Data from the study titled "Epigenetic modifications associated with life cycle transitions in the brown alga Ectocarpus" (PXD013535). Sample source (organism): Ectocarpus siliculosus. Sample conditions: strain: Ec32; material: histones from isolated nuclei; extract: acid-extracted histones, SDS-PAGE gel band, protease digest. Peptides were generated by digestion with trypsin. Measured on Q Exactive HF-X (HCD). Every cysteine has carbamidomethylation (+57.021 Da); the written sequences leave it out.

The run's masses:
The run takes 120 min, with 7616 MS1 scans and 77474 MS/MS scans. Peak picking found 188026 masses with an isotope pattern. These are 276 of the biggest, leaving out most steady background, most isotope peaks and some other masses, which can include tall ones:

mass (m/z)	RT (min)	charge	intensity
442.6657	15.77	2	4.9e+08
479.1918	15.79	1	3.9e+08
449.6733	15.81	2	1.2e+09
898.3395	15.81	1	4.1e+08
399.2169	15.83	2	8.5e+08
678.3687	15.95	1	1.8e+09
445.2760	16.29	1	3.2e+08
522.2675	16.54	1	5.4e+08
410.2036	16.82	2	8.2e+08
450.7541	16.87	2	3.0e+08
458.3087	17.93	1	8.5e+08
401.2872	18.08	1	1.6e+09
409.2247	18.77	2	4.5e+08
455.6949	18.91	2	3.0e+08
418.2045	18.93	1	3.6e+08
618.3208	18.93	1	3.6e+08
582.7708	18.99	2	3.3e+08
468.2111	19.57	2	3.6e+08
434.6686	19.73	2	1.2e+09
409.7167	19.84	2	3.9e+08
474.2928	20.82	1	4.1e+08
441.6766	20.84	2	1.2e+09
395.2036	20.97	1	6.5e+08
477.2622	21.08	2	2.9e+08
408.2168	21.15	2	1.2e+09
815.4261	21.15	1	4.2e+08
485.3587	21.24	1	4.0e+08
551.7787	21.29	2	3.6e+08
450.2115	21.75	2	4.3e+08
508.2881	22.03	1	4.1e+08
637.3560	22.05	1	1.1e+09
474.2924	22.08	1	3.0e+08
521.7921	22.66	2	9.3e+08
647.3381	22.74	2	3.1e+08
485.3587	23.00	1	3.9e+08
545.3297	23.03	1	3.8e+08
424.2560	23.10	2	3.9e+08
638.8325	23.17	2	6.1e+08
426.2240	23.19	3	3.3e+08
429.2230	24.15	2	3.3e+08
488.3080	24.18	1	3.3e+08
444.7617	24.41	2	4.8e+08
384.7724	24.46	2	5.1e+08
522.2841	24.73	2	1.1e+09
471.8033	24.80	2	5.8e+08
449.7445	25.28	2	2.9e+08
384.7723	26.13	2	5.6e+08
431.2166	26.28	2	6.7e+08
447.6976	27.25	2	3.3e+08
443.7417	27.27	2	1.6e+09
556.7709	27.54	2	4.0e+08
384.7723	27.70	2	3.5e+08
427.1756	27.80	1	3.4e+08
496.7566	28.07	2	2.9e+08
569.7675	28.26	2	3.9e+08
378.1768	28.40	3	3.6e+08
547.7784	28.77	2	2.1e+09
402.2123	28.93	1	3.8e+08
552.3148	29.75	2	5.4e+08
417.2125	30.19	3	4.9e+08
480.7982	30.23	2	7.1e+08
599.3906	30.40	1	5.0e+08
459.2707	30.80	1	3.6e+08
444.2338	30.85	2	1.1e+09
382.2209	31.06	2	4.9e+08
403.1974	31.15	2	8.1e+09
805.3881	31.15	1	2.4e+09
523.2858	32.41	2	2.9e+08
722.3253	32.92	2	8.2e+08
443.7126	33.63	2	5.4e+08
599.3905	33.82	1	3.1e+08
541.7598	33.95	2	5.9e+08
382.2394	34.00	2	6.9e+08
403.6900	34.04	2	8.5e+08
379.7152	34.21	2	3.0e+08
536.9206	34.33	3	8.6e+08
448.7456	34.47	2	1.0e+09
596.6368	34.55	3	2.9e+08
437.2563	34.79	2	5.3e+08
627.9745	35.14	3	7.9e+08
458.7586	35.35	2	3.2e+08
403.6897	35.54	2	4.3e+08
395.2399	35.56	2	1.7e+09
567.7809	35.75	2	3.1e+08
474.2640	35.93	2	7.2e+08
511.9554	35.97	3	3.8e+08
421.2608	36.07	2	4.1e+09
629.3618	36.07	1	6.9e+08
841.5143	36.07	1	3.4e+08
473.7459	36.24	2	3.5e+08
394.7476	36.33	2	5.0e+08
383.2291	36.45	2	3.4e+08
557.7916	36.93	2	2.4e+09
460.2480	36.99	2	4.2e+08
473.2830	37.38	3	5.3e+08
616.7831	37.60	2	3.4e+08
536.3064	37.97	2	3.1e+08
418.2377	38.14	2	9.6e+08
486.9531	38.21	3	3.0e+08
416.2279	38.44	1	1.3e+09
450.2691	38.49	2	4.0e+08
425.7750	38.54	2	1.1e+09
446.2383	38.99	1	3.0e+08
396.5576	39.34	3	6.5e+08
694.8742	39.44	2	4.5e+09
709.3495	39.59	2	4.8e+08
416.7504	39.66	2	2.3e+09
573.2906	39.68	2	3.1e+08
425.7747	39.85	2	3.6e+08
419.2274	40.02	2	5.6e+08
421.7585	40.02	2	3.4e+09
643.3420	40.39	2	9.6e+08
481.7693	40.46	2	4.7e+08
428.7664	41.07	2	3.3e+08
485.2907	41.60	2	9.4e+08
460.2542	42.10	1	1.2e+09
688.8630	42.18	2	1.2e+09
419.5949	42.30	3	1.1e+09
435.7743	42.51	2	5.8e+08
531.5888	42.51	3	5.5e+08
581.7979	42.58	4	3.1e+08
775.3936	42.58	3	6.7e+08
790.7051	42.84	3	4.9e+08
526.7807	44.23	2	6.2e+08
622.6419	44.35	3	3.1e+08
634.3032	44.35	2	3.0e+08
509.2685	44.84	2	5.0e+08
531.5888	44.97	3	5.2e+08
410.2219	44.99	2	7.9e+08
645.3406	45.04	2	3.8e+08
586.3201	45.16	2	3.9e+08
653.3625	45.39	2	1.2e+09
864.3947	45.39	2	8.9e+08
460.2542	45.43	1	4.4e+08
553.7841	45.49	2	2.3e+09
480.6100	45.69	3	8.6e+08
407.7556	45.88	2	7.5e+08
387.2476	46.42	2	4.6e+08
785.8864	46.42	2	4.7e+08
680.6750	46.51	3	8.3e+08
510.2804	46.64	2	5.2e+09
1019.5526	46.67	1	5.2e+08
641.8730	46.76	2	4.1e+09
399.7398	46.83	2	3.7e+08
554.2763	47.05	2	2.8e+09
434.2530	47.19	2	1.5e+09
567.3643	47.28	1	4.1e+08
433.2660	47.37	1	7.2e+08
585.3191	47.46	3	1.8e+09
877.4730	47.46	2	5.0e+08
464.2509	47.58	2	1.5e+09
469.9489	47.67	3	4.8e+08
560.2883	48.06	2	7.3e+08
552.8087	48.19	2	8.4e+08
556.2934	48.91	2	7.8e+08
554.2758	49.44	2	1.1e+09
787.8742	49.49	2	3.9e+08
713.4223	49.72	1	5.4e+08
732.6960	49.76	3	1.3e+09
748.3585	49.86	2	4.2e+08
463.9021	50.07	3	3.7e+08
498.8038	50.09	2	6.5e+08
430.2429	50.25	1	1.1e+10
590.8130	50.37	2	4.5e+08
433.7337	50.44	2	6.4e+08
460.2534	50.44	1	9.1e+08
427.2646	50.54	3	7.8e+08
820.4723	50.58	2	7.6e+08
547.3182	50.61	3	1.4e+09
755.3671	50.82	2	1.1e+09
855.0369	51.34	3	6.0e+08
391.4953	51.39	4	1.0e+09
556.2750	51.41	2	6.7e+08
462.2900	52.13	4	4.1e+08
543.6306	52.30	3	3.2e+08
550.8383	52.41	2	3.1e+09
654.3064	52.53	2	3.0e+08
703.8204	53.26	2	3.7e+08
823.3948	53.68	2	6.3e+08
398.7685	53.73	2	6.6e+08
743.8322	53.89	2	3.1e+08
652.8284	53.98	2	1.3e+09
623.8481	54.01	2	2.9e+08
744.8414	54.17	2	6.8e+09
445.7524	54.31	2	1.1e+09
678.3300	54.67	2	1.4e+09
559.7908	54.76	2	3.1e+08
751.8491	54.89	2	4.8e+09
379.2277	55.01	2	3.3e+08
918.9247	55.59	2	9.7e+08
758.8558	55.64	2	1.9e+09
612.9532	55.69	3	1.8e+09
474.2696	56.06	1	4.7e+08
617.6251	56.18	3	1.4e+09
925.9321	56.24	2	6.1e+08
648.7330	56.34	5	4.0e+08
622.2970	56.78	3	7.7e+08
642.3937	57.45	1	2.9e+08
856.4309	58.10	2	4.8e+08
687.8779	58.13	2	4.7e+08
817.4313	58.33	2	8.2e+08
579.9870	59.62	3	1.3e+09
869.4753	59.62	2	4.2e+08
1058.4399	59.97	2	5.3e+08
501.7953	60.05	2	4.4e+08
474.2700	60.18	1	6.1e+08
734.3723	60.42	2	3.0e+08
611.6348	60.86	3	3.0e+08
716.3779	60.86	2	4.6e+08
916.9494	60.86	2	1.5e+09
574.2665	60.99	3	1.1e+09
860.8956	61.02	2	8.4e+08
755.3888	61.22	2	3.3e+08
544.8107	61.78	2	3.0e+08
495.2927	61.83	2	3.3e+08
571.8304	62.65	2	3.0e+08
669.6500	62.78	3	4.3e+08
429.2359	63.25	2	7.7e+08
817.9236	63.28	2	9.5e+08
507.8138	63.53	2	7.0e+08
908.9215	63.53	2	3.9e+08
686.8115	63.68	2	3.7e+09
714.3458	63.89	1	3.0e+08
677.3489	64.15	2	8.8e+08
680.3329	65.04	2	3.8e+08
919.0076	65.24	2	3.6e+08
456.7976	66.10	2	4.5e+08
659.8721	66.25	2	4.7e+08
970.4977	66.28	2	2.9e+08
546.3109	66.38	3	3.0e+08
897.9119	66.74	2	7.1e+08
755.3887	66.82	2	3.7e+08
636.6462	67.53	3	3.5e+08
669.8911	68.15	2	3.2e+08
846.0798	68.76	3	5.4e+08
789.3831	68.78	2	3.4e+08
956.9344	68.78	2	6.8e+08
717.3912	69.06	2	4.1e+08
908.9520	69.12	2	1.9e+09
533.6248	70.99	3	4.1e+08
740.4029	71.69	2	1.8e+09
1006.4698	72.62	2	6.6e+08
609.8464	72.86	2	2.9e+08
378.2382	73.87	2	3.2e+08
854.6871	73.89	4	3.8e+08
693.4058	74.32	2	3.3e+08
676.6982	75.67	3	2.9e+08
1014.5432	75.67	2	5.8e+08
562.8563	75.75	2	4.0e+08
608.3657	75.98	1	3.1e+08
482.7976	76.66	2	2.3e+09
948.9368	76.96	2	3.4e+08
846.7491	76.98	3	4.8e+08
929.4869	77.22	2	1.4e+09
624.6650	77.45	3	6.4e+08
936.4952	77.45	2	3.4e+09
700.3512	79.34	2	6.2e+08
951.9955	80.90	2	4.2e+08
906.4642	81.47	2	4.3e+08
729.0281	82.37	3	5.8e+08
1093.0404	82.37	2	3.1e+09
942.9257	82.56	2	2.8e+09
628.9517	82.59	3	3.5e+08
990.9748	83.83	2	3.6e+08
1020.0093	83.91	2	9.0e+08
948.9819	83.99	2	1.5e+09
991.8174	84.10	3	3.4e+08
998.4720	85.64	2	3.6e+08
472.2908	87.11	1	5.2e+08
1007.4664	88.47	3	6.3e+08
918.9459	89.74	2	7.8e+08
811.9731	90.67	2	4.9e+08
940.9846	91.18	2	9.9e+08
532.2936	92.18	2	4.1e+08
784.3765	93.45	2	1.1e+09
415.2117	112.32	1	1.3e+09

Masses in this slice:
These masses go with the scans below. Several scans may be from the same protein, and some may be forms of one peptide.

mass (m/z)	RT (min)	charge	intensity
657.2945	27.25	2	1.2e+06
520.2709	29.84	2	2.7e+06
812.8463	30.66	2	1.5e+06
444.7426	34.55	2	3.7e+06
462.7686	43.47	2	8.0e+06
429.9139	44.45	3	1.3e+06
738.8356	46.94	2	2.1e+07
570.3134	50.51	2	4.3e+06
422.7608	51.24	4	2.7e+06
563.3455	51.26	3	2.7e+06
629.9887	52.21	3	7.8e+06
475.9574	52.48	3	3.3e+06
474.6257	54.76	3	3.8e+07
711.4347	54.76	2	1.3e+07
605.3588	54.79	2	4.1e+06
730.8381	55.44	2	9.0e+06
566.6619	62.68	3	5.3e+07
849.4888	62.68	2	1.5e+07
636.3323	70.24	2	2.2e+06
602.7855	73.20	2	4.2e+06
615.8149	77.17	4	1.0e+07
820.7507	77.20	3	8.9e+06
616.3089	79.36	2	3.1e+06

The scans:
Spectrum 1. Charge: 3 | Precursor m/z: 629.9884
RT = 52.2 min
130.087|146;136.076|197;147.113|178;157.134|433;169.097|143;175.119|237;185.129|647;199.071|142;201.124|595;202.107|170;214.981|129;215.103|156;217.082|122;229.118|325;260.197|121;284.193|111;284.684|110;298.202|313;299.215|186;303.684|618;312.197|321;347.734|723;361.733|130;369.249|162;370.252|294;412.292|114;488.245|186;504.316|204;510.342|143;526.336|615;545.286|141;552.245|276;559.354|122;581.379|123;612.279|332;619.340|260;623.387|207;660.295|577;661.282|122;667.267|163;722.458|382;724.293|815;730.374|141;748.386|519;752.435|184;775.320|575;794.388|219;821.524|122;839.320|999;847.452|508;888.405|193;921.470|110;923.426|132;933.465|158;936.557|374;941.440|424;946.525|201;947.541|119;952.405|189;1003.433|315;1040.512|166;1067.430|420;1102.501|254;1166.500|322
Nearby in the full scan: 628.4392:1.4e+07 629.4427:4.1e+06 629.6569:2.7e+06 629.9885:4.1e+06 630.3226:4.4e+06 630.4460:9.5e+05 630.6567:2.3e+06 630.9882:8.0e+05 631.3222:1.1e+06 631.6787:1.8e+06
First choice: IAVKNPVVDLDGDEM(+15.99)TR
Posterior probability: 0.99
Protein: Isocitrate dehydrogenase [NADP] (Esi_0048_0101, D7G2Q2)
Ion assignments: 839.320 is y7, 724.293 is y6, 185.129 is b2, 303.684 is b6-NH3++, 526.336 is b5, 201.124 is DL-CO internal, 660.295 is y6-CH4SO, 775.320 is y7-CH4SO, 157.134 is a2, 1067.430 is y9, 722.458 is b7, 936.557 is b9, 229.118 is DL internal, 1166.500 is y10, 312.197 is b6++, 1003.433 is y9-CH4SO, 552.245 is y4, 1102.501 is y10-CH4SO, 175.119 is y1, 623.387 is b6, 888.405 is y8-CH4SO, 952.405 is y8, 488.245 is y4-CH4SO, 667.267 is y5, 215.103 is VD internal, 361.733 is b7++, 821.524 is b8, 412.292 is b4

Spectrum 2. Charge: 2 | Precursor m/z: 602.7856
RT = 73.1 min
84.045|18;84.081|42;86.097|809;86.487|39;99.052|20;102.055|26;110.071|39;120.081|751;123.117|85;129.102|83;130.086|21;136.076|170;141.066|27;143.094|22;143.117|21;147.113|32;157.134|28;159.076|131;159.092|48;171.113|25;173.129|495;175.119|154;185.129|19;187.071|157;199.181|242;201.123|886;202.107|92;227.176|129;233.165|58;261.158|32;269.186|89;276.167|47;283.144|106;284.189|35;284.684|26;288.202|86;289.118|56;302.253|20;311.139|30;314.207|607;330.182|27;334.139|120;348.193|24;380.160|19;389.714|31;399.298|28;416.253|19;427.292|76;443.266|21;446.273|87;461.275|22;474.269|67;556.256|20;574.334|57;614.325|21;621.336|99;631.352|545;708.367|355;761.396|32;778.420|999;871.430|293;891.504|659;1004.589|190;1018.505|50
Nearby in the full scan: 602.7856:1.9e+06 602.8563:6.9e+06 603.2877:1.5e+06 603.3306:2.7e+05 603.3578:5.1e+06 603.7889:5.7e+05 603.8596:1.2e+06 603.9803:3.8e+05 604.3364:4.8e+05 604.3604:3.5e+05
First choice: DAFYSFGELR
Posterior probability: 0.99
Protein: Uncharacterized protein (Esi_0327_0008, D7FXF1)
Ion assignments: 86.097 is L/I immonium, 120.081 is F immonium, 708.367 is y6, 871.430 is y7, 136.076 is Y immonium, 187.071 is b2, 175.119 is y1, 159.076 is a2, 334.139 is b3, 621.336 is y5, 288.202 is y2, 474.269 is y4, 1018.505 is y8, 102.055 is E immonium, 84.045 is E-H2O immonium
Likely interfering peptide: SLIIFGQGLTR, 2+, precursor 602.86. Ions: 201.123 is b2, 276.167 is y2, 314.207 is b3, 427.292 is b4, 446.273 is y4, 574.334 is y5, 631.352 is y6, 778.420 is y7, 891.504 is y8, 1004.589 is y9

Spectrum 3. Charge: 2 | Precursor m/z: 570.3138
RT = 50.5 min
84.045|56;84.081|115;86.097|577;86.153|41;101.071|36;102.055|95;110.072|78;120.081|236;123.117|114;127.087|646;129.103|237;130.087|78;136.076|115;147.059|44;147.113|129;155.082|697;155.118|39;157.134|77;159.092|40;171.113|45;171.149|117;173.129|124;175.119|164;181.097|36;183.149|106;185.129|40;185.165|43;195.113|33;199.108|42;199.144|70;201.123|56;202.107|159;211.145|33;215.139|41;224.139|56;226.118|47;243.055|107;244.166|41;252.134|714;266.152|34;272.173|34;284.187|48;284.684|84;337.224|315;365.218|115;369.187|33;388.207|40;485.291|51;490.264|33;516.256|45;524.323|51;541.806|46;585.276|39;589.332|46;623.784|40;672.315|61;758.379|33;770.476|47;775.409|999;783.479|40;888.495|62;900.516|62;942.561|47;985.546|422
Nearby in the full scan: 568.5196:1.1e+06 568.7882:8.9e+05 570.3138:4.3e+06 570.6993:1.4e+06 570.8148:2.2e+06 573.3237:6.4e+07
First choice: GPPIPSYGPVR
Posterior probability: 0.99
Protein: Uncharacterized protein (Esi_0327_0008, D7FXF1)
Ion assignments: 775.409 is y7, 252.134 is b3, 155.082 is b2, 127.087 is a2, 86.097 is L/I immonium, 985.546 is y9, 337.224 is a4, 175.119 is y1, 365.218 is b4, 136.076 is Y immonium, 183.149 is PI-CO internal, 888.495 is y8, 224.139 is a3, 541.806 is y10++, 388.207 is y7++, 758.379 is y7-NH3, 195.113 is PP internal, 211.145 is PI internal

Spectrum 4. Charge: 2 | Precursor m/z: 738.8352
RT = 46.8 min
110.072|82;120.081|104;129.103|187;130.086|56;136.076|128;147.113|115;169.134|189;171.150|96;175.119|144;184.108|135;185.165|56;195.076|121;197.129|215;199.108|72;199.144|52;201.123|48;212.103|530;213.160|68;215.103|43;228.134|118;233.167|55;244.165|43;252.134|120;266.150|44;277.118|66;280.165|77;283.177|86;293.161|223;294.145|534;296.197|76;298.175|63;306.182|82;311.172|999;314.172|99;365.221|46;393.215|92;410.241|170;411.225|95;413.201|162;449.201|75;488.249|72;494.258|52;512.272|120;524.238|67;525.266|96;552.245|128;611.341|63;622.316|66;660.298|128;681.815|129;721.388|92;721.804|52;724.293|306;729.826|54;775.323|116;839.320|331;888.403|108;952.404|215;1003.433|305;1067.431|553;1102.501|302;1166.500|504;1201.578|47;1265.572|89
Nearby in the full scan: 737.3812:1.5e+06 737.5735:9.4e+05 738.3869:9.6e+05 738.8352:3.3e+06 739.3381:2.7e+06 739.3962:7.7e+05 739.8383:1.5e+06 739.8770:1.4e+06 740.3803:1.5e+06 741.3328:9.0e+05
Against scan 1, the neutral mass is about 411.29 Da lighter. Recurring here: scan 1's y1, y4, y6, y7, y8, y9 and y10. Shifted by that mass: that scan's b6 to 212.103 (b2 here), b7 to 311.172 (b3 here), b8 to 410.241 (b4 here), b9 to 525.266 (b5 here).
First choice: NPVVDLDGDEM(+15.99)TR
Posterior probability: 0.99
Protein: Isocitrate dehydrogenase [NADP] (Esi_0048_0101, D7G2Q2)
Ion assignments: 311.172 is b3, 1067.431 is y9, 294.145 is b3-NH3, 212.103 is b2, 1166.500 is y10, 839.320 is y7, 724.293 is y6, 1003.433 is y9-CH4SO, 1102.501 is y10-CH4SO, 293.161 is b3-H2O, 952.404 is y8, 197.129 is PV internal, 169.134 is PV-CO internal, 410.241 is b4, 175.119 is y1, 184.108 is a2, 681.815 is y12++, 660.298 is y6-CH4SO, 552.245 is y4, 195.076 is b2-NH3, 775.323 is y7-CH4SO, 888.403 is y8-CH4SO, 314.172 is VVD internal, 525.266 is b5, 171.150 is VV-CO internal, 411.225 is PVVD internal, 393.215 is b4-NH3, 1265.572 is y11, 283.177 is a3, 296.197 is PVV internal, 488.249 is y4-CH4SO, 729.826 is precursor-H2O++, 199.144 is VV internal, 215.103 is VD internal

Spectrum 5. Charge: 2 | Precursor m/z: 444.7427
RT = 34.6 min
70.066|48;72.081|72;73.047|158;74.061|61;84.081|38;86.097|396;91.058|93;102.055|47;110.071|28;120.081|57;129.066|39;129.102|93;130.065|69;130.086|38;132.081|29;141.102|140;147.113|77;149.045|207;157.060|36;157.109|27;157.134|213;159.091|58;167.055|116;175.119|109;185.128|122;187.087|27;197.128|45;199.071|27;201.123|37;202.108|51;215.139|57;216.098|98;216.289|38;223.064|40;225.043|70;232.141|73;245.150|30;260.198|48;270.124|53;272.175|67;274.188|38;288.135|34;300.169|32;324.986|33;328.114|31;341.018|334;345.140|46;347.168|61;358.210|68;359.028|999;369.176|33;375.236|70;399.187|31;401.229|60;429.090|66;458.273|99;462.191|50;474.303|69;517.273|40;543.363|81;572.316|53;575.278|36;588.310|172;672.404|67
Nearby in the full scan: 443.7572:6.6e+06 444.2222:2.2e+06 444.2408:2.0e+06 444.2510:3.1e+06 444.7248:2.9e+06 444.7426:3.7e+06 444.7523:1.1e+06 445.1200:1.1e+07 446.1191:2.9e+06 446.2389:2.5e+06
First choice: EGDIVTVR
Posterior probability: 0.98
Protein: RNA-binding S4 (Esi_0105_0059, D7FH66)
Ion assignments: 86.097 is L/I immonium, 175.119 is y1, 72.081 is V immonium, 375.236 is y3, 474.303 is y4, 358.210 is y3-NH3, 74.061 is T immonium, 102.055 is a1, 274.188 is y2, 157.109 is y1-H2O

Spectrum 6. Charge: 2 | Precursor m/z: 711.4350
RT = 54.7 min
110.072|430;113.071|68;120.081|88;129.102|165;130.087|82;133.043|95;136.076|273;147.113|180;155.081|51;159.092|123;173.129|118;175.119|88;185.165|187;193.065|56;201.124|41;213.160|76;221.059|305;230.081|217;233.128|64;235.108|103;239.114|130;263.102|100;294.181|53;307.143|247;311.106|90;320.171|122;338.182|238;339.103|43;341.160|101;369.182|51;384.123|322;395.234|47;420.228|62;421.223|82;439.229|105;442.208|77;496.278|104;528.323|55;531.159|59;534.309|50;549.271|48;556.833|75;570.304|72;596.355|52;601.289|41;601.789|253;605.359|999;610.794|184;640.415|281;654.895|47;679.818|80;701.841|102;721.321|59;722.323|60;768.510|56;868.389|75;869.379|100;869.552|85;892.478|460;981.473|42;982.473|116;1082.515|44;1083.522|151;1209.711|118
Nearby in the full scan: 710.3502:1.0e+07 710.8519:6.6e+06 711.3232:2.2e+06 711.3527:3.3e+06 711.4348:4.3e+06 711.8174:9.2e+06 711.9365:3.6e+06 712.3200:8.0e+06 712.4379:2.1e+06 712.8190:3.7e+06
First choice: IVPGWTKPIVVGR
Posterior probability: 0.99
Protein: Isocitrate dehydrogenase [NADP] (Esi_0048_0101, D7G2Q2)
Ion assignments: 605.359 is y11++, 640.415 is y6, 185.165 is a2, 159.092 is W immonium, 1209.711 is y11, 341.160 is PGW internal, 175.119 is y1, 869.552 is y8, 442.208 is PGWT internal, 213.160 is b2, 556.833 is y10++, 570.304 is PGWTK internal, 768.510 is y7, 528.323 is y9++, 596.355 is y11-H2O++, 654.895 is y12++
Likely interfering peptide: SLHTLFGDELCK, 2+, precursor 710.35. Ions: 147.113 is y1, 201.124 is b2, 307.143 is y2, 338.182 is b3, 420.228 is y3, 439.229 is b4, 549.271 is y4, 721.321 is y6, 868.389 is y7, 981.473 is y8, 1082.515 is y9

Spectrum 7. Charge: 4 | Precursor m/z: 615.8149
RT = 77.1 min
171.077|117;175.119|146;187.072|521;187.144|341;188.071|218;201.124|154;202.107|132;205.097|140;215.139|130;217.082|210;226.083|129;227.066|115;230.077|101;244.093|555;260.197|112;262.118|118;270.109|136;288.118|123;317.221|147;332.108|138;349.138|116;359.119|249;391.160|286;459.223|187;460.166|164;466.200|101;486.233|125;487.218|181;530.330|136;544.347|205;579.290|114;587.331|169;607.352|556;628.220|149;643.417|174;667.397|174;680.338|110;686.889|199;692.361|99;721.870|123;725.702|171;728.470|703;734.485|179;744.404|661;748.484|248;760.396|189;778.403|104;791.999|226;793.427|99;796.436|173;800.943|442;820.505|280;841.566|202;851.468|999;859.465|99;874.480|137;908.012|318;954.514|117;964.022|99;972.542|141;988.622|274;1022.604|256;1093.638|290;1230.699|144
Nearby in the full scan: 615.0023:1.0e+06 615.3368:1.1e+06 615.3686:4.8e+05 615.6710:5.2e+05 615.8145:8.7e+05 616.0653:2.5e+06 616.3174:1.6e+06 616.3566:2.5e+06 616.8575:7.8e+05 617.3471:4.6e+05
First choice: DATDDQITIDAAHAILEHNVGIK
Posterior probability: 0.99
Protein: Isocitrate dehydrogenase [NADP] (Esi_0048_0101, D7G2Q2)
Ion assignments: 851.468 is y16++, 744.404 is y14++, 187.072 is b2, 800.943 is y15++, 908.012 is y17++, 1093.638 is y10, 1022.604 is y9, 359.119 is DDQ internal, 686.889 is y13++, 796.436 is y7, 460.166 is TDDQ internal, 628.220 is b6-H2O, 317.221 is y3, 1230.699 is y11, 332.108 is TDD internal, 270.109 is b3-H2O, 530.330 is y5, 288.118 is b3, 260.197 is y2
Likely interfering peptide: QDFILAGNLLK, 2+, precursor 616.36. Ions: 244.093 is b2, 391.160 is b3, 544.347 is y5, 728.470 is y7, 988.622 is y9

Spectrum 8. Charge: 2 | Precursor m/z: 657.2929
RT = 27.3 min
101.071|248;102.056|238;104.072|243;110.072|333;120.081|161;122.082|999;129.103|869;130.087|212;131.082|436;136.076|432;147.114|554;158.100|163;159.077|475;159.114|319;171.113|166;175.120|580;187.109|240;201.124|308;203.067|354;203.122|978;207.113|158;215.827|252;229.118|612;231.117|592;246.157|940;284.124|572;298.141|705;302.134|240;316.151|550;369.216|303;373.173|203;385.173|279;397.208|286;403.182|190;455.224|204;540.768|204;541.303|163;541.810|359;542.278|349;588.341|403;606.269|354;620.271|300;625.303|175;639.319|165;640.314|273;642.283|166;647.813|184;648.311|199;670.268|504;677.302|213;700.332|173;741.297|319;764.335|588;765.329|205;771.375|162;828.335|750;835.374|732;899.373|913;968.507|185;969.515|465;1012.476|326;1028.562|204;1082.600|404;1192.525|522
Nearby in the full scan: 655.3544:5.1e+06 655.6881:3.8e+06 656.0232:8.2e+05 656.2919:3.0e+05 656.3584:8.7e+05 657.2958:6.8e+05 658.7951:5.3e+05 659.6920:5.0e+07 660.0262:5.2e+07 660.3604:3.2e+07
First choice: LDSVASAGM(+15.99)GM(+15.99)SR
Posterior probability: 0.99
Protein: RNA-binding S4 (Esi_0105_0059, D7FH66)
Ion assignments: 899.373 is y9, 828.335 is y8, 835.374 is y9-CH4SO, 298.141 is b3-H2O, 229.118 is b2, 764.335 is y8-CH4SO, 175.120 is y1, 284.124 is DSV-H2O internal, 316.151 is b3, 670.268 is y6, 606.269 is y6-CH4SO, 741.297 is y7, 201.124 is a2, 397.208 is b4-H2O, 302.134 is DSV internal, 677.302 is y7-CH4SO, 373.173 is DSVA internal

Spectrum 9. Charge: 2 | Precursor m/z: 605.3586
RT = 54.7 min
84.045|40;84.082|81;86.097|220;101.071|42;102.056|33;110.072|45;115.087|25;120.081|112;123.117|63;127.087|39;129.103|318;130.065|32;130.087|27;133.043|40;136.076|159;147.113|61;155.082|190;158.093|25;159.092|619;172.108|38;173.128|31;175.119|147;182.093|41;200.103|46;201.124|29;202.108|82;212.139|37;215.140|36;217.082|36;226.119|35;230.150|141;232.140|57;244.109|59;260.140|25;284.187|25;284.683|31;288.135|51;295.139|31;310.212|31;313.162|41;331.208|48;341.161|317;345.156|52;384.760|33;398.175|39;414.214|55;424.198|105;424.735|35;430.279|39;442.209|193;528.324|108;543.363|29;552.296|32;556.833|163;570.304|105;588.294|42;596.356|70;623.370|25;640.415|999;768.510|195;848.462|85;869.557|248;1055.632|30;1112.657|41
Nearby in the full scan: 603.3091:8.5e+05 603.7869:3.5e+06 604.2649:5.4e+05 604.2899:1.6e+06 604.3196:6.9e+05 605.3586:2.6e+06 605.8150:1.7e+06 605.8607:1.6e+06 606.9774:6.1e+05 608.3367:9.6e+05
Against scan 6, this peptide measures about 212.15 Da lighter. The two peak together, so the shorter may have broken off the longer in the ion source. Shared peaks include that scan's y1, y6, y7, y8, y9++ and y10++.
First choice: PGWTKPIVVGR
Posterior probability: 0.99
Protein: Isocitrate dehydrogenase [NADP] (Esi_0048_0101, D7G2Q2)
Ion assignments: 640.415 is y6, 159.092 is W immonium, 341.161 is b3, 869.557 is y8, 86.097 is L/I immonium, 768.510 is y7, 442.209 is b4, 155.082 is b2, 556.833 is y10++, 175.119 is y1, 230.150 is TK internal, 528.324 is y9++, 570.304 is b5, 424.198 is b4-H2O, 84.082 is K-NH3 immonium, 596.356 is precursor-H2O++, 244.109 is GW internal, 232.140 is y2, 414.214 is a4, 345.156 is GWT internal, 288.135 is WT internal, 331.208 is y3, 1112.657 is y10, 127.087 is a2, 430.279 is y4, 212.139 is TK-H2O internal, 384.760 is y7++, 552.296 is b5-H2O, 310.212 is PIV internal, 1055.632 is y9, 543.363 is y5, 260.140 is WT-CO internal, 158.093 is y1-NH3

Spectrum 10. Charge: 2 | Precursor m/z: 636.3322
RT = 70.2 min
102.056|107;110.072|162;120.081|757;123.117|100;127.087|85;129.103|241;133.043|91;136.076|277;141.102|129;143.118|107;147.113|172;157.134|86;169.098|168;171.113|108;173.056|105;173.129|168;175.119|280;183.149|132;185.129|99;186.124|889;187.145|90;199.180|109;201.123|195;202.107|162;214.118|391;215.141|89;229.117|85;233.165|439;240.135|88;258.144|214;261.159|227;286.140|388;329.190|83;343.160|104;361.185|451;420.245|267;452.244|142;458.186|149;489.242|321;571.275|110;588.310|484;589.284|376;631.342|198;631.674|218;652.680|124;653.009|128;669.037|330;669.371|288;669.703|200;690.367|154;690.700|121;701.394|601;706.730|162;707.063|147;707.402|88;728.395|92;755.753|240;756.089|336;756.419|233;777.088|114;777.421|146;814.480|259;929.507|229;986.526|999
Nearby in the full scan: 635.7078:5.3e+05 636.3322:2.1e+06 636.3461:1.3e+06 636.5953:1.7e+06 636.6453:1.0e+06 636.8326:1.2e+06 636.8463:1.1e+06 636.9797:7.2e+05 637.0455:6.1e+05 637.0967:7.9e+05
First choice: DGIGDILVQGER
Posterior probability: 0.99
Protein: RNA-binding S4 (Esi_0105_0059, D7FH66)
Ion assignments: 986.526 is y9, 701.394 is y6, 588.310 is y5, 361.185 is y3, 286.140 is b3, 489.242 is y4, 175.119 is y1, 814.480 is y7, 929.507 is y8, 258.144 is a3, 458.186 is b5, 571.275 is b6, 102.056 is E immonium, 173.056 is b2, 343.160 is b4

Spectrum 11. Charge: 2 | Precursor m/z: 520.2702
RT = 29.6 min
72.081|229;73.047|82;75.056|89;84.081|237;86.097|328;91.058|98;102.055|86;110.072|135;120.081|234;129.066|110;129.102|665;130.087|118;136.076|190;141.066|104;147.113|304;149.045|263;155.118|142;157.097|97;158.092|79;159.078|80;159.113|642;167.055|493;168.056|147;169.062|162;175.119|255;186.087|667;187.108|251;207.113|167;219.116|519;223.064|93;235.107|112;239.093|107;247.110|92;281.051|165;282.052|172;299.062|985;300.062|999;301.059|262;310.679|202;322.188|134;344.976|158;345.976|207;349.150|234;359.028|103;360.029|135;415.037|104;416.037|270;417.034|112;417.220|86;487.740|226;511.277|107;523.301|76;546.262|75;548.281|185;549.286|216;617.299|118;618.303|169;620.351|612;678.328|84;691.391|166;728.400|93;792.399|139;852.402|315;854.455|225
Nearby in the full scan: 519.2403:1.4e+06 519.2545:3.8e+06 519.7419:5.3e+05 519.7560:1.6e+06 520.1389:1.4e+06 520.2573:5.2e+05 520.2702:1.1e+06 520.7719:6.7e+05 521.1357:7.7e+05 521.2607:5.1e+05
First choice: GQYAPPPGPR
Posterior probability: 0.99
Protein: Uncharacterized protein (Esi_0327_0008, D7FXF1)
Ion assignments: 186.087 is b2, 620.351 is y6, 175.119 is y1, 349.150 is b3, 854.455 is y8, 310.679 is y6++, 136.076 is Y immonium, 691.391 is y7, 169.062 is b2-NH3, 158.092 is a2, 523.301 is y5

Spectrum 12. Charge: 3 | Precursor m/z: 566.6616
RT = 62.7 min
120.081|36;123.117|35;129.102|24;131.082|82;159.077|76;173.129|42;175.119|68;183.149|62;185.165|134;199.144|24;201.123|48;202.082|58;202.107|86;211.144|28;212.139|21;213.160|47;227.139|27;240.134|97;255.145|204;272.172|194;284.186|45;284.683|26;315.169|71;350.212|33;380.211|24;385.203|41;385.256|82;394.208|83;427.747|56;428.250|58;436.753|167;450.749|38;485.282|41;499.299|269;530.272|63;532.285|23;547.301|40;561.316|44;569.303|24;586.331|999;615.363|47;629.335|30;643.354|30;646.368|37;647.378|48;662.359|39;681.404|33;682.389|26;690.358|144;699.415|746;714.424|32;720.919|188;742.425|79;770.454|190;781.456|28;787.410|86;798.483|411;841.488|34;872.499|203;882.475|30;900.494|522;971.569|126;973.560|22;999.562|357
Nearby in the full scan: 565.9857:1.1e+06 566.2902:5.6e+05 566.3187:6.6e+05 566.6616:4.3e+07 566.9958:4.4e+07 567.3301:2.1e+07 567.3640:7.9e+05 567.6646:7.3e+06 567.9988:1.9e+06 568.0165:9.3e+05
First choice: GTVFREPIVISNIPR
Posterior probability: 0.99
Protein: Isocitrate dehydrogenase [NADP] (Esi_0048_0101, D7G2Q2)
Ion assignments: 586.331 is y5, 699.415 is y6, 900.494 is b8, 798.483 is y7, 999.562 is b9, 499.299 is y4, 255.145 is y2-NH3, 872.499 is a8, 272.172 is y2, 770.454 is y13++, 720.919 is y12++, 690.358 is b6, 185.165 is IV-CO internal, 971.569 is a9, 240.134 is b3-H2O, 787.410 is b7, 394.208 is b7++, 131.082 is a2, 385.256 is y3, 159.077 is b2, 175.119 is y1, 530.272 is FREP internal, 183.149 is PI-CO internal, 202.082 is SN internal, 428.250 is ISNI internal, 201.123 is TV internal, 213.160 is IV internal, 561.316 is b5, 173.129 is TV-CO internal, 385.203 is b7-H2O++, 662.359 is a6, 450.749 is b8++, 120.081 is F immonium, 350.212 is y6++, 681.404 is y6-H2O, 781.456 is y7-NH3, 211.144 is PI internal, 682.389 is y6-NH3, 569.303 is y5-NH3, 532.285 is VFRE internal

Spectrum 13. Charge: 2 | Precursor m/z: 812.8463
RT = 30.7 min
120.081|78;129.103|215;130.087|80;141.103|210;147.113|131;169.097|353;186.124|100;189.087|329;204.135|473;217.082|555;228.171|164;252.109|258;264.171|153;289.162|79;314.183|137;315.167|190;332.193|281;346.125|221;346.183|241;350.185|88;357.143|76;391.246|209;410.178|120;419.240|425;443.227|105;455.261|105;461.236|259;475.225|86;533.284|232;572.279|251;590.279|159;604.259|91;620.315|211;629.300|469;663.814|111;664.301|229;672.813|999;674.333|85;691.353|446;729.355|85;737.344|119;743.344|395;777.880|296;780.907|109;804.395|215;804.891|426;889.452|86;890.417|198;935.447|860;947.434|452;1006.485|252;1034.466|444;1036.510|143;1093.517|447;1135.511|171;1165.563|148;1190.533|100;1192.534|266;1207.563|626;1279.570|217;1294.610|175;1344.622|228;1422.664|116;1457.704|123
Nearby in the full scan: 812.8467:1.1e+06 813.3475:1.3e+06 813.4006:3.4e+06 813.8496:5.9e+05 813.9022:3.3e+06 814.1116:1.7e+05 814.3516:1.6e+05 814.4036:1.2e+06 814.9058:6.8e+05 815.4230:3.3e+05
First choice: SEESGTSGFNGPEGGGR
Posterior probability: 0.99
Protein: Uncharacterized protein (Esi_0327_0008, D7FXF1)
Ion assignments: 217.082 is b2, 629.300 is y7, 947.434 is y10, 1034.466 is y11, 743.344 is y8, 189.087 is a2, 1192.534 is y13, 572.279 is y6, 346.183 is y4, 346.125 is b3, 1279.570 is y14, 890.417 is y9, 1135.511 is y12, 475.225 is y5, 289.162 is y3, 120.081 is F immonium
Likely interfering peptide: APIHNSAPTFEEQGK, 2+, precursor 813.40. Ions: 147.113 is y1, 169.097 is b2, 204.135 is y2, 332.193 is y3, 419.240 is b4, 461.236 is y4, 533.284 is b5, 590.279 is y5, 620.315 is b6, 691.353 is b7, 737.344 is y6, 889.452 is b9, 935.447 is y8, 1006.485 is y9, 1093.517 is y10, 1165.563 is b11, 1207.563 is y11, 1294.610 is b12, 1344.622 is y12, 1422.664 is b13, 1457.704 is y13

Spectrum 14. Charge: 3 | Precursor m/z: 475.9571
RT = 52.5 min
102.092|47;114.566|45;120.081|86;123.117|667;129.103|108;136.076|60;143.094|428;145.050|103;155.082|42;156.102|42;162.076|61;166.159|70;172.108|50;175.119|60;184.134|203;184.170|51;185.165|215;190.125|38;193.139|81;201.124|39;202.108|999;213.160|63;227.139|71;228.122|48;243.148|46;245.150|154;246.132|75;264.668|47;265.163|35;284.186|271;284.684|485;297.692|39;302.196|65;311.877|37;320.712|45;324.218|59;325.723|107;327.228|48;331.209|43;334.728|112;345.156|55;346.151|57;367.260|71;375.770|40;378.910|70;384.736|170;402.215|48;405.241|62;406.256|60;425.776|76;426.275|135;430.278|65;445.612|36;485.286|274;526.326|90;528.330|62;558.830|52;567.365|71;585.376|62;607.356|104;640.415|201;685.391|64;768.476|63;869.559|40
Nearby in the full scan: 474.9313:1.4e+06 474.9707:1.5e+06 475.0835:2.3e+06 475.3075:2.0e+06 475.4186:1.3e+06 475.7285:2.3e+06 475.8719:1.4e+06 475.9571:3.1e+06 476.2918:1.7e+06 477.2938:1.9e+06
Against scan 6, the neutral mass is about 3.99 Da heavier. Recurring here: that scan's b2, y1, y6 and y8. Shifted by that mass, divided by the ion's charge: scan 6's y10++ to 558.830, y11++ to 607.356.
First choice: IVPGW(+3.99)TKPIVVGR
Posterior probability: 0.60
Not ruled out: LVPGW(+3.99)TKPIVVGR (0.10)
Protein: Isocitrate dehydrogenase [NADP] (Esi_0048_0101, D7G2Q2), if the peptide is right
Ion assignments for the leading candidate: 185.165 is a2, 640.415 is y6, 426.275 is y8-H2O++, 607.356 is y11++, 430.278 is y4, 213.160 is b2, 405.241 is y11+++, 175.119 is y1, 558.830 is y10++, 320.712 is y6++, 331.209 is y3, 869.559 is y8

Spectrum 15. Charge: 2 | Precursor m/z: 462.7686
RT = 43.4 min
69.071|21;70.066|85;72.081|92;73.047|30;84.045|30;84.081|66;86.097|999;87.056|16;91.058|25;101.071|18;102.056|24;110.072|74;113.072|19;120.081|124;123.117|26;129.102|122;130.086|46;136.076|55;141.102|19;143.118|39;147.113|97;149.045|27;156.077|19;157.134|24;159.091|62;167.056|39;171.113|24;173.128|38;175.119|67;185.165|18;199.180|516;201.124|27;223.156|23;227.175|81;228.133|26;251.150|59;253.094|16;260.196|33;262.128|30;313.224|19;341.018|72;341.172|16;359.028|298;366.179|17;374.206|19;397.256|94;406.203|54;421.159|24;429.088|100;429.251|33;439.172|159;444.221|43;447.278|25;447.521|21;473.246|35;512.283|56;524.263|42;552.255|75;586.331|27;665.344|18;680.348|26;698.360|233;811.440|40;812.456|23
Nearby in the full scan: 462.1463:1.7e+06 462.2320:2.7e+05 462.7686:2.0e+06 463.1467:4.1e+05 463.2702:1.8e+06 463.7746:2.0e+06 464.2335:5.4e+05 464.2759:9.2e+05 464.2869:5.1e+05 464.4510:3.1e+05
First choice: IIWDHIK
Posterior probability: 0.99
Protein: Isocitrate dehydrogenase [NADP] (Esi_0048_0101, D7G2Q2)
Ion assignments: 86.097 is L/I immonium, 199.180 is a2, 698.360 is y5, 439.172 is WDH internal, 129.102 is y1-H2O, 147.113 is y1, 397.256 is y3, 227.175 is b2, 552.255 is IWDH internal, 110.072 is H immonium, 84.081 is K-NH3 immonium, 159.091 is W immonium, 251.150 is HI internal, 512.283 is y4, 130.086 is y1-NH3, 811.440 is y6, 260.196 is y2, 680.348 is y5-H2O, 223.156 is HI-CO internal, 665.344 is b5, 366.179 is DHI internal, 253.094 is DH internal, 341.172 is y5-NH3++

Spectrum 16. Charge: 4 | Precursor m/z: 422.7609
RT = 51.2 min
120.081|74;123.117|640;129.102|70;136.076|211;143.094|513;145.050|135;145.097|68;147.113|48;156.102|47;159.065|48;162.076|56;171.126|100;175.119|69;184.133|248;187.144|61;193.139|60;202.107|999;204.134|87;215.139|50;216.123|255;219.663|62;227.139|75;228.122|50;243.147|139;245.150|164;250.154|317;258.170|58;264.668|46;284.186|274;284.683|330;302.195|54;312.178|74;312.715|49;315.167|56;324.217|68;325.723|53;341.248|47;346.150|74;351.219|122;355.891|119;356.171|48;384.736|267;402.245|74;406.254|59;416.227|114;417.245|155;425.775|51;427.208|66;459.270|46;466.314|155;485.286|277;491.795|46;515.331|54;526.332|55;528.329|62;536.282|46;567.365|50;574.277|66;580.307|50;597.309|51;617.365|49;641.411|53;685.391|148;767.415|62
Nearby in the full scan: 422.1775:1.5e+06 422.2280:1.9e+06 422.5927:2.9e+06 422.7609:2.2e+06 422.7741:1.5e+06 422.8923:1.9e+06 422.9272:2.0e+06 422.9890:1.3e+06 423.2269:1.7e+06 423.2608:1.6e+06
First choice: VRPIPLEELAVRPAK
Posterior probability: 0.60
Protein: RNA-binding S4 (Esi_0105_0059, D7FH66), if the peptide is right
Ion assignments: 466.314 is b4, 120.081 is b2-NH3++, 129.102 is y1-H2O, 641.411 is y6, 147.113 is y1
Likely interfering peptide: AFHAFLYGGVGK, 3+, precursor 422.89. Ions: 204.134 is y2, 356.171 is b3, 417.245 is y5, 427.208 is b4, 574.277 is b5, 580.307 is y6

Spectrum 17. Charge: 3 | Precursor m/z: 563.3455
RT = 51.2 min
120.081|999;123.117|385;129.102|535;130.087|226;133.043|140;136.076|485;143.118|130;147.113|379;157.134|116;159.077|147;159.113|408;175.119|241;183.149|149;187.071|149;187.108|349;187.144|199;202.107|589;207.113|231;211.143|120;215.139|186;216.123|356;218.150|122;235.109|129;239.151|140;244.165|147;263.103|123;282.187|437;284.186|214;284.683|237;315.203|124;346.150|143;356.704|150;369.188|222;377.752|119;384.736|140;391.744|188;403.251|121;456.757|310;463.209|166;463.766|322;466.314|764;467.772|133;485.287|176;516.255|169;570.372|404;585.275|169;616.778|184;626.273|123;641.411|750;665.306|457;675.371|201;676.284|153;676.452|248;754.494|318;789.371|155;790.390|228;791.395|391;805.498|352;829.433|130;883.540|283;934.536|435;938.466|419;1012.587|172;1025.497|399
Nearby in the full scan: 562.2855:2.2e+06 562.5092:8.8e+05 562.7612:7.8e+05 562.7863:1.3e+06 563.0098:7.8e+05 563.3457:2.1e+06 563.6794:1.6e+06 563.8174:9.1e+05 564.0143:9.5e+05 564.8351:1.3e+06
First choice: VRPIPLEELAVRPAK
Posterior probability: 0.99
Protein: RNA-binding S4 (Esi_0105_0059, D7FH66)
Ion assignments: 120.081 is b2-NH3++, 466.314 is b4, 641.411 is y6, 129.102 is y1-H2O, 282.187 is b5++, 934.536 is b8, 570.372 is y5, 147.113 is y1, 805.498 is b7, 754.494 is y7, 883.540 is y8, 676.452 is b6, 130.087 is y1-NH3, 1012.587 is y9, 239.151 is b2-NH3, 467.772 is b8++, 315.203 is y3, 218.150 is y2, 403.251 is b7++, 377.752 is y7++

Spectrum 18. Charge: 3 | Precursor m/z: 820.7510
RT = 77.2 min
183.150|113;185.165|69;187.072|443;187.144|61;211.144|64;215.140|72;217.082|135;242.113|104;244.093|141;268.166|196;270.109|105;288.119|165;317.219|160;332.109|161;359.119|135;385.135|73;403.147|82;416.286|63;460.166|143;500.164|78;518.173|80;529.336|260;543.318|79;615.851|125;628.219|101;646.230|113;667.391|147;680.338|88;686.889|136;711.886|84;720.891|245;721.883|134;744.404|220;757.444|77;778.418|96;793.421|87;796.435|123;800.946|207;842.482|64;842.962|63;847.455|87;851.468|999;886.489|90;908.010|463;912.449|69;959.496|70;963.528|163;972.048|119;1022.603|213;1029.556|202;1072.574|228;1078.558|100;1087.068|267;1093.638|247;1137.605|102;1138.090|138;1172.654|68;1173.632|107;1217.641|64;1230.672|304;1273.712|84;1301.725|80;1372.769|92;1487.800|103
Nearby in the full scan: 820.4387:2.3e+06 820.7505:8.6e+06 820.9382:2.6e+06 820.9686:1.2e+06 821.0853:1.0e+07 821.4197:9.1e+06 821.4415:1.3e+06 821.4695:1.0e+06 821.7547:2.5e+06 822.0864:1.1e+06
The same neutral mass as scan 7, at another charge and at about the same time. Shared peaks include scan 7's y7, y9, y10, y13++, y14++, y15++, y16++ and y17++.
First choice: DATDDQITIDAAHAILEHNVGIK
Posterior probability: 0.99
Protein: Isocitrate dehydrogenase [NADP] (Esi_0048_0101, D7G2Q2)
Ion assignments: 851.468 is y16++, 908.010 is y17++, 187.072 is b2, 1087.068 is y20++, 1093.638 is y10, 744.404 is y14++, 1022.603 is y9, 800.946 is y15++, 1029.556 is y19++, 288.119 is b3, 963.528 is y18-NH3++, 332.109 is TDD internal, 317.219 is y3, 667.391 is y6, 460.166 is TDDQ internal, 244.093 is DQ internal, 686.889 is y13++, 217.082 is TD internal, 359.119 is DDQ internal, 615.851 is y11++, 796.435 is y7, 972.048 is y18++, 646.230 is b6, 270.109 is b3-H2O, 1487.800 is y14, 628.219 is b6-H2O, 1078.558 is y20-NH3++, 778.418 is y7-H2O, 1372.769 is y13, 403.147 is b4, 1301.725 is y12, 518.173 is b5, 500.164 is b5-H2O, 385.135 is b4-H2O, 215.140 is IT internal, 842.962 is y16-NH3++, 416.286 is y4, 187.144 is IT-CO internal

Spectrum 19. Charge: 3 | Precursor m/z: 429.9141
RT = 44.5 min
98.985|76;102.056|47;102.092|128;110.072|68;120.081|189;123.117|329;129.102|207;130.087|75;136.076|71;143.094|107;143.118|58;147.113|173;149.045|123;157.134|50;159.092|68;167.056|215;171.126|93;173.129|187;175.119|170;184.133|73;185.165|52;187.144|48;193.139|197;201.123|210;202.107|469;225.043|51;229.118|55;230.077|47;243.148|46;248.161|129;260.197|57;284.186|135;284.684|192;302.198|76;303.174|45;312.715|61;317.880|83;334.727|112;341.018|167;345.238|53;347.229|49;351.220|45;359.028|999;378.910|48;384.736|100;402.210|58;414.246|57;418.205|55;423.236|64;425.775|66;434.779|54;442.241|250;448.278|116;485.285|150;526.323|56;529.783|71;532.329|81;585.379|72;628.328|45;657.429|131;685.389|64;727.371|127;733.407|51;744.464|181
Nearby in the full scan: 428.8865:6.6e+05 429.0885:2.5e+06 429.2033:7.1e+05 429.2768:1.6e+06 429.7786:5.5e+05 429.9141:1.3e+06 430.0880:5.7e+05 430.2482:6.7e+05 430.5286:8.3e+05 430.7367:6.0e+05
First choice: GRVEIGDITVTK
Posterior probability: 0.90
Protein: RNA-binding S4 (Esi_0105_0059, D7FH66)
Ion assignments: 442.241 is b4, 129.102 is y1-H2O, 147.113 is y1, 248.161 is y2, 727.371 is b7, 448.278 is y4, 130.087 is y1-NH3, 414.246 is a4, 733.407 is y7, 347.229 is y3, 102.056 is E immonium

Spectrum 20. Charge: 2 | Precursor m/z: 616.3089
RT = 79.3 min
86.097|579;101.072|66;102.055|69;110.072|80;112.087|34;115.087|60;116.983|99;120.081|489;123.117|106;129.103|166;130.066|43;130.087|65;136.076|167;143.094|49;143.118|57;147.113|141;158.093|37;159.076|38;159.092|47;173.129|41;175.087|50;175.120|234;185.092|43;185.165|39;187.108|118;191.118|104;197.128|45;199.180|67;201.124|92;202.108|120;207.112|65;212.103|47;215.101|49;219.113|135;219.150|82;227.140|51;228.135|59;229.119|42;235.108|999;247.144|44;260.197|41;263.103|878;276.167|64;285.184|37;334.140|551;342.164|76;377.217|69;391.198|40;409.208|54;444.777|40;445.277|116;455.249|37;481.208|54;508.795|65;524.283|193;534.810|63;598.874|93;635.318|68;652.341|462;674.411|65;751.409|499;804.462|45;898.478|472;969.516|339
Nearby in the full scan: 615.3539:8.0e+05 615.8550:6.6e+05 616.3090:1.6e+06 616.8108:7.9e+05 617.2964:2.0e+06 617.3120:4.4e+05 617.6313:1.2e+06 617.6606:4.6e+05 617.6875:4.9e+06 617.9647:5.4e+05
First choice: DFAFVQFTTR
Posterior probability: 0.99
Protein: Uncharacterized protein (Esi_0327_0008, D7FXF1)
Ion assignments: 235.108 is a2, 263.103 is b2, 334.140 is b3, 751.409 is y6, 120.081 is F immonium, 898.478 is y7, 652.341 is y5, 969.516 is y8, 175.120 is y1, 524.283 is y4, 219.113 is FA internal, 191.118 is FA-CO internal, 219.150 is FV-CO internal, 377.217 is y3, 635.318 is y5-NH3, 101.072 is Q immonium, 276.167 is y2, 228.135 is VQ internal, 481.208 is b4, 247.144 is FV internal, 158.093 is y1-NH3, 112.087 is R-NH3 immonium

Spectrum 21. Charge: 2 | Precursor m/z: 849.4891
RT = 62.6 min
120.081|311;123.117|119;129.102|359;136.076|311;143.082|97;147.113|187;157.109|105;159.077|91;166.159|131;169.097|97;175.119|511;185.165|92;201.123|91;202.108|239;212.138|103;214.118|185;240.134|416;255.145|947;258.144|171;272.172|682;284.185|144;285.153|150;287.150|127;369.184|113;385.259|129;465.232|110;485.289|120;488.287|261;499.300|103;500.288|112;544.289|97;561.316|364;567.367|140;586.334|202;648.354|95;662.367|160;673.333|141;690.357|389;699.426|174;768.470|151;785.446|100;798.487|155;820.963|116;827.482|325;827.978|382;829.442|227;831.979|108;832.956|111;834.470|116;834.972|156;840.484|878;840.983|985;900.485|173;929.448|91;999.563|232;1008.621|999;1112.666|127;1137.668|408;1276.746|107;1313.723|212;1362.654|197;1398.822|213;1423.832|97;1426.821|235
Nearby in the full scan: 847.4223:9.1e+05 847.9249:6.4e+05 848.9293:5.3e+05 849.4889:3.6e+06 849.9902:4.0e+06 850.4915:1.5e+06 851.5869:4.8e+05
The same neutral mass as scan 12, at another charge and at about the same time. The peaks in common include scan 12's b9, y1, y2, y3, y4, y5, y6 and y7.
First choice: GTVFREPIVISNIPR
Posterior probability: 0.99
Protein: Isocitrate dehydrogenase [NADP] (Esi_0048_0101, D7G2Q2)
Ion assignments: 1008.621 is y9, 840.983 is precursor-NH3++, 255.145 is y2-NH3, 840.484 is precursor-H2O++, 272.172 is y2, 175.119 is y1, 240.134 is b3-H2O, 1137.668 is y10, 690.357 is b6, 561.316 is b5, 120.081 is F immonium, 1426.821 is b13, 999.563 is b9, 1398.822 is a13, 1313.723 is b12, 586.334 is y5, 699.426 is y6, 900.485 is b8, 258.144 is b3, 662.367 is a6, 798.487 is y7, 673.333 is b6-NH3, 385.259 is y3, 1112.666 is b10, 820.963 is y14++, 500.288 is b9++, 1276.746 is y11-NH3, 157.109 is y1-H2O, 499.300 is y4, 1423.832 is y12-NH3, 544.289 is b5-NH3, 648.354 is b12-H2O++, 159.077 is b2, 201.123 is TV internal

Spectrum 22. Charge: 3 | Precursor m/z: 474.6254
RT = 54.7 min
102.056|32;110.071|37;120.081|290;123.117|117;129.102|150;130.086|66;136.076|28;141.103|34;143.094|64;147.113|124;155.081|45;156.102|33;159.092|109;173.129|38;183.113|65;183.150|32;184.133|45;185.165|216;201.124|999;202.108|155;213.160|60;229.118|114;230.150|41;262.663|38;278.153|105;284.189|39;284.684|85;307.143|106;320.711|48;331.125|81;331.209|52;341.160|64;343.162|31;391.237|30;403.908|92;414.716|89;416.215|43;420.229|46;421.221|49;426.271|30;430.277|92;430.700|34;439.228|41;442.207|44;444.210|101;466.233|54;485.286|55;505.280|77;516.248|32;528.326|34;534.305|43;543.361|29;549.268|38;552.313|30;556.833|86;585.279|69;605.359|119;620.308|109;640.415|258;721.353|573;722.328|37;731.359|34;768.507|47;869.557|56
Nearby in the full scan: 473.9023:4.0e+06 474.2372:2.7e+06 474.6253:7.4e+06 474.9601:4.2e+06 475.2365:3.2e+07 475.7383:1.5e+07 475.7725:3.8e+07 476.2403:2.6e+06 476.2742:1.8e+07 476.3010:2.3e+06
The same neutral mass as scan 6, at another charge and at about the same time. Shared peaks include that scan's b2, y6, y7, y8, y9++, y10++ and y11++.
First choice: IVPGWTKPIVVGR
Posterior probability: 0.99
Protein: Isocitrate dehydrogenase [NADP] (Esi_0048_0101, D7G2Q2)
Ion assignments: 640.415 is y6, 185.165 is a2, 605.359 is y11++, 159.092 is W immonium, 430.277 is y4, 403.908 is y11+++, 556.833 is y10++, 341.160 is PGW internal, 213.160 is b2, 869.557 is y8, 331.209 is y3, 320.711 is y6++, 768.507 is y7, 442.207 is PGWT internal, 528.326 is y9++, 543.361 is y5
Likely interfering peptide: SLHTLFGDELCK, 3+, precursor 473.90. Ions: 147.113 is y1, 201.124 is b2, 307.143 is y2, 420.229 is y3, 439.228 is b4, 549.268 is y4, 552.313 is b5

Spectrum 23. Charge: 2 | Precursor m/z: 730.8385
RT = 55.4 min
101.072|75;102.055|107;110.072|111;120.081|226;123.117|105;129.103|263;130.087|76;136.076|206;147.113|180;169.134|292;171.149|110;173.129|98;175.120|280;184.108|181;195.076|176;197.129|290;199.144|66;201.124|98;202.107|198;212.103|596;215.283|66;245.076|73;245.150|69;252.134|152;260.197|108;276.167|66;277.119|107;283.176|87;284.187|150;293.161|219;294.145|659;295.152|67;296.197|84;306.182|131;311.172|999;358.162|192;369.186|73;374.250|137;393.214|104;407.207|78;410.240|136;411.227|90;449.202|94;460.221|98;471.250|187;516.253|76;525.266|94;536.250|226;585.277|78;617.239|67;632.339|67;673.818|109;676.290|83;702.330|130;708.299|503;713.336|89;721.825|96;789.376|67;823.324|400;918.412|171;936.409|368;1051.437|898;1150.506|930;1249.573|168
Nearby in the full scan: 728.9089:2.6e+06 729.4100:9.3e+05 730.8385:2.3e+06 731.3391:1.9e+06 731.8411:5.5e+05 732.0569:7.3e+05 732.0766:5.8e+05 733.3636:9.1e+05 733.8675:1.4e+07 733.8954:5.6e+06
Relative to scan 4, the neutral mass is about 15.99 Da lighter. Recurring here: scan 4's b2, b3, b4, b5 and y1. Shifted by that mass: that scan's y4 to 536.250, y6 to 708.299, y7 to 823.324, y8 to 936.409, y9 to 1051.437.
First choice: NPVVDLDGDEMTR
Posterior probability: 0.99
Protein: Isocitrate dehydrogenase [NADP] (Esi_0048_0101, D7G2Q2)
Ion assignments: 311.172 is b3, 1150.506 is y10, 1051.437 is y9, 294.145 is b3-NH3, 212.103 is b2, 708.299 is y6, 823.324 is y7, 936.409 is y8, 169.134 is PV-CO internal, 197.129 is PV internal, 175.120 is y1, 536.250 is y4, 293.161 is b3-H2O, 184.108 is a2, 195.076 is b2-NH3, 1249.573 is y11, 410.240 is b4, 171.149 is VV-CO internal, 673.818 is y12++, 102.055 is E immonium, 393.214 is b4-NH3, 525.266 is b5, 411.227 is PVVD internal, 283.176 is a3, 296.197 is PVV internal, 407.207 is y3, 245.076 is DE internal, 199.144 is VV internal, 276.167 is y2

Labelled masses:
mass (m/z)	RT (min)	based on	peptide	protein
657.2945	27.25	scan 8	LDSVASAGM(+15.99)GM(+15.99)SR	RNA-binding S4 (D7FH66)
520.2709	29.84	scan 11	GQYAPPPGPR	Uncharacterized protein (D7FXF1)
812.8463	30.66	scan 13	SEESGTSGFNGPEGGGR	Uncharacterized protein (D7FXF1)
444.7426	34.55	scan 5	EGDIVTVR	RNA-binding S4 (D7FH66)
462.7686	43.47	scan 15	IIWDHIK	Isocitrate dehydrogenase [NADP] (D7G2Q2)
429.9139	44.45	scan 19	GRVEIGDITVTK	RNA-binding S4 (D7FH66)
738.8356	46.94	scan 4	NPVVDLDGDEM(+15.99)TR	Isocitrate dehydrogenase [NADP] (D7G2Q2)
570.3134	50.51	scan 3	GPPIPSYGPVR	Uncharacterized protein (D7FXF1)
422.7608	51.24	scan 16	VRPIPLEELAVRPAK (uncertain)	RNA-binding S4 (D7FH66), if the peptide is right
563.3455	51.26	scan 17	VRPIPLEELAVRPAK	RNA-binding S4 (D7FH66)
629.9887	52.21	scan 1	IAVKNPVVDLDGDEM(+15.99)TR	Isocitrate dehydrogenase [NADP] (D7G2Q2)
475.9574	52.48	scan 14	IVPGW(+3.99)TKPIVVGR (uncertain)	Isocitrate dehydrogenase [NADP] (D7G2Q2), if the peptide is right
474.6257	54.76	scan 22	IVPGWTKPIVVGR	Isocitrate dehydrogenase [NADP] (D7G2Q2)
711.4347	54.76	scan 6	IVPGWTKPIVVGR	Isocitrate dehydrogenase [NADP] (D7G2Q2)
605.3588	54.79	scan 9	PGWTKPIVVGR	Isocitrate dehydrogenase [NADP] (D7G2Q2)
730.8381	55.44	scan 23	NPVVDLDGDEMTR	Isocitrate dehydrogenase [NADP] (D7G2Q2)
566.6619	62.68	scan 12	GTVFREPIVISNIPR	Isocitrate dehydrogenase [NADP] (D7G2Q2)
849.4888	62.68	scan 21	GTVFREPIVISNIPR	Isocitrate dehydrogenase [NADP] (D7G2Q2)
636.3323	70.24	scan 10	DGIGDILVQGER	RNA-binding S4 (D7FH66)
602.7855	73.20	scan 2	DAFYSFGELR	Uncharacterized protein (D7FXF1)
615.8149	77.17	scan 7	DATDDQITIDAAHAILEHNVGIK	Isocitrate dehydrogenase [NADP] (D7G2Q2)
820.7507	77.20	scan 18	DATDDQITIDAAHAILEHNVGIK	Isocitrate dehydrogenase [NADP] (D7G2Q2)
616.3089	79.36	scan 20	DFAFVQFTTR	Uncharacterized protein (D7FXF1)

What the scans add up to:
- Scans 1, 4, 6, 7, 9, 12, 15, 18, 21, 22 and 23: 7 peptides of Isocitrate dehydrogenase [NADP] (Esi_0048_0101, D7G2Q2). These scans cover residues 46-69, 92-114 and 147-174 of its 452 residues. Scan 14 may belong here too.
- Scans 2, 3, 11, 13 and 20: 5 peptides of Uncharacterized protein (Esi_0327_0008, D7FXF1). These scans cover residues 248-257, 266-275, 304-320, 426-435 and 454-464 of its 530 residues.
- Scans 5, 8, 10, 17 and 19: 5 peptides of RNA-binding S4 (Esi_0105_0059, D7FH66). These scans cover residues 19-30, 58-72, 85-97, 125-132 and 135-146 of its 158 residues. Scan 16 may belong here too.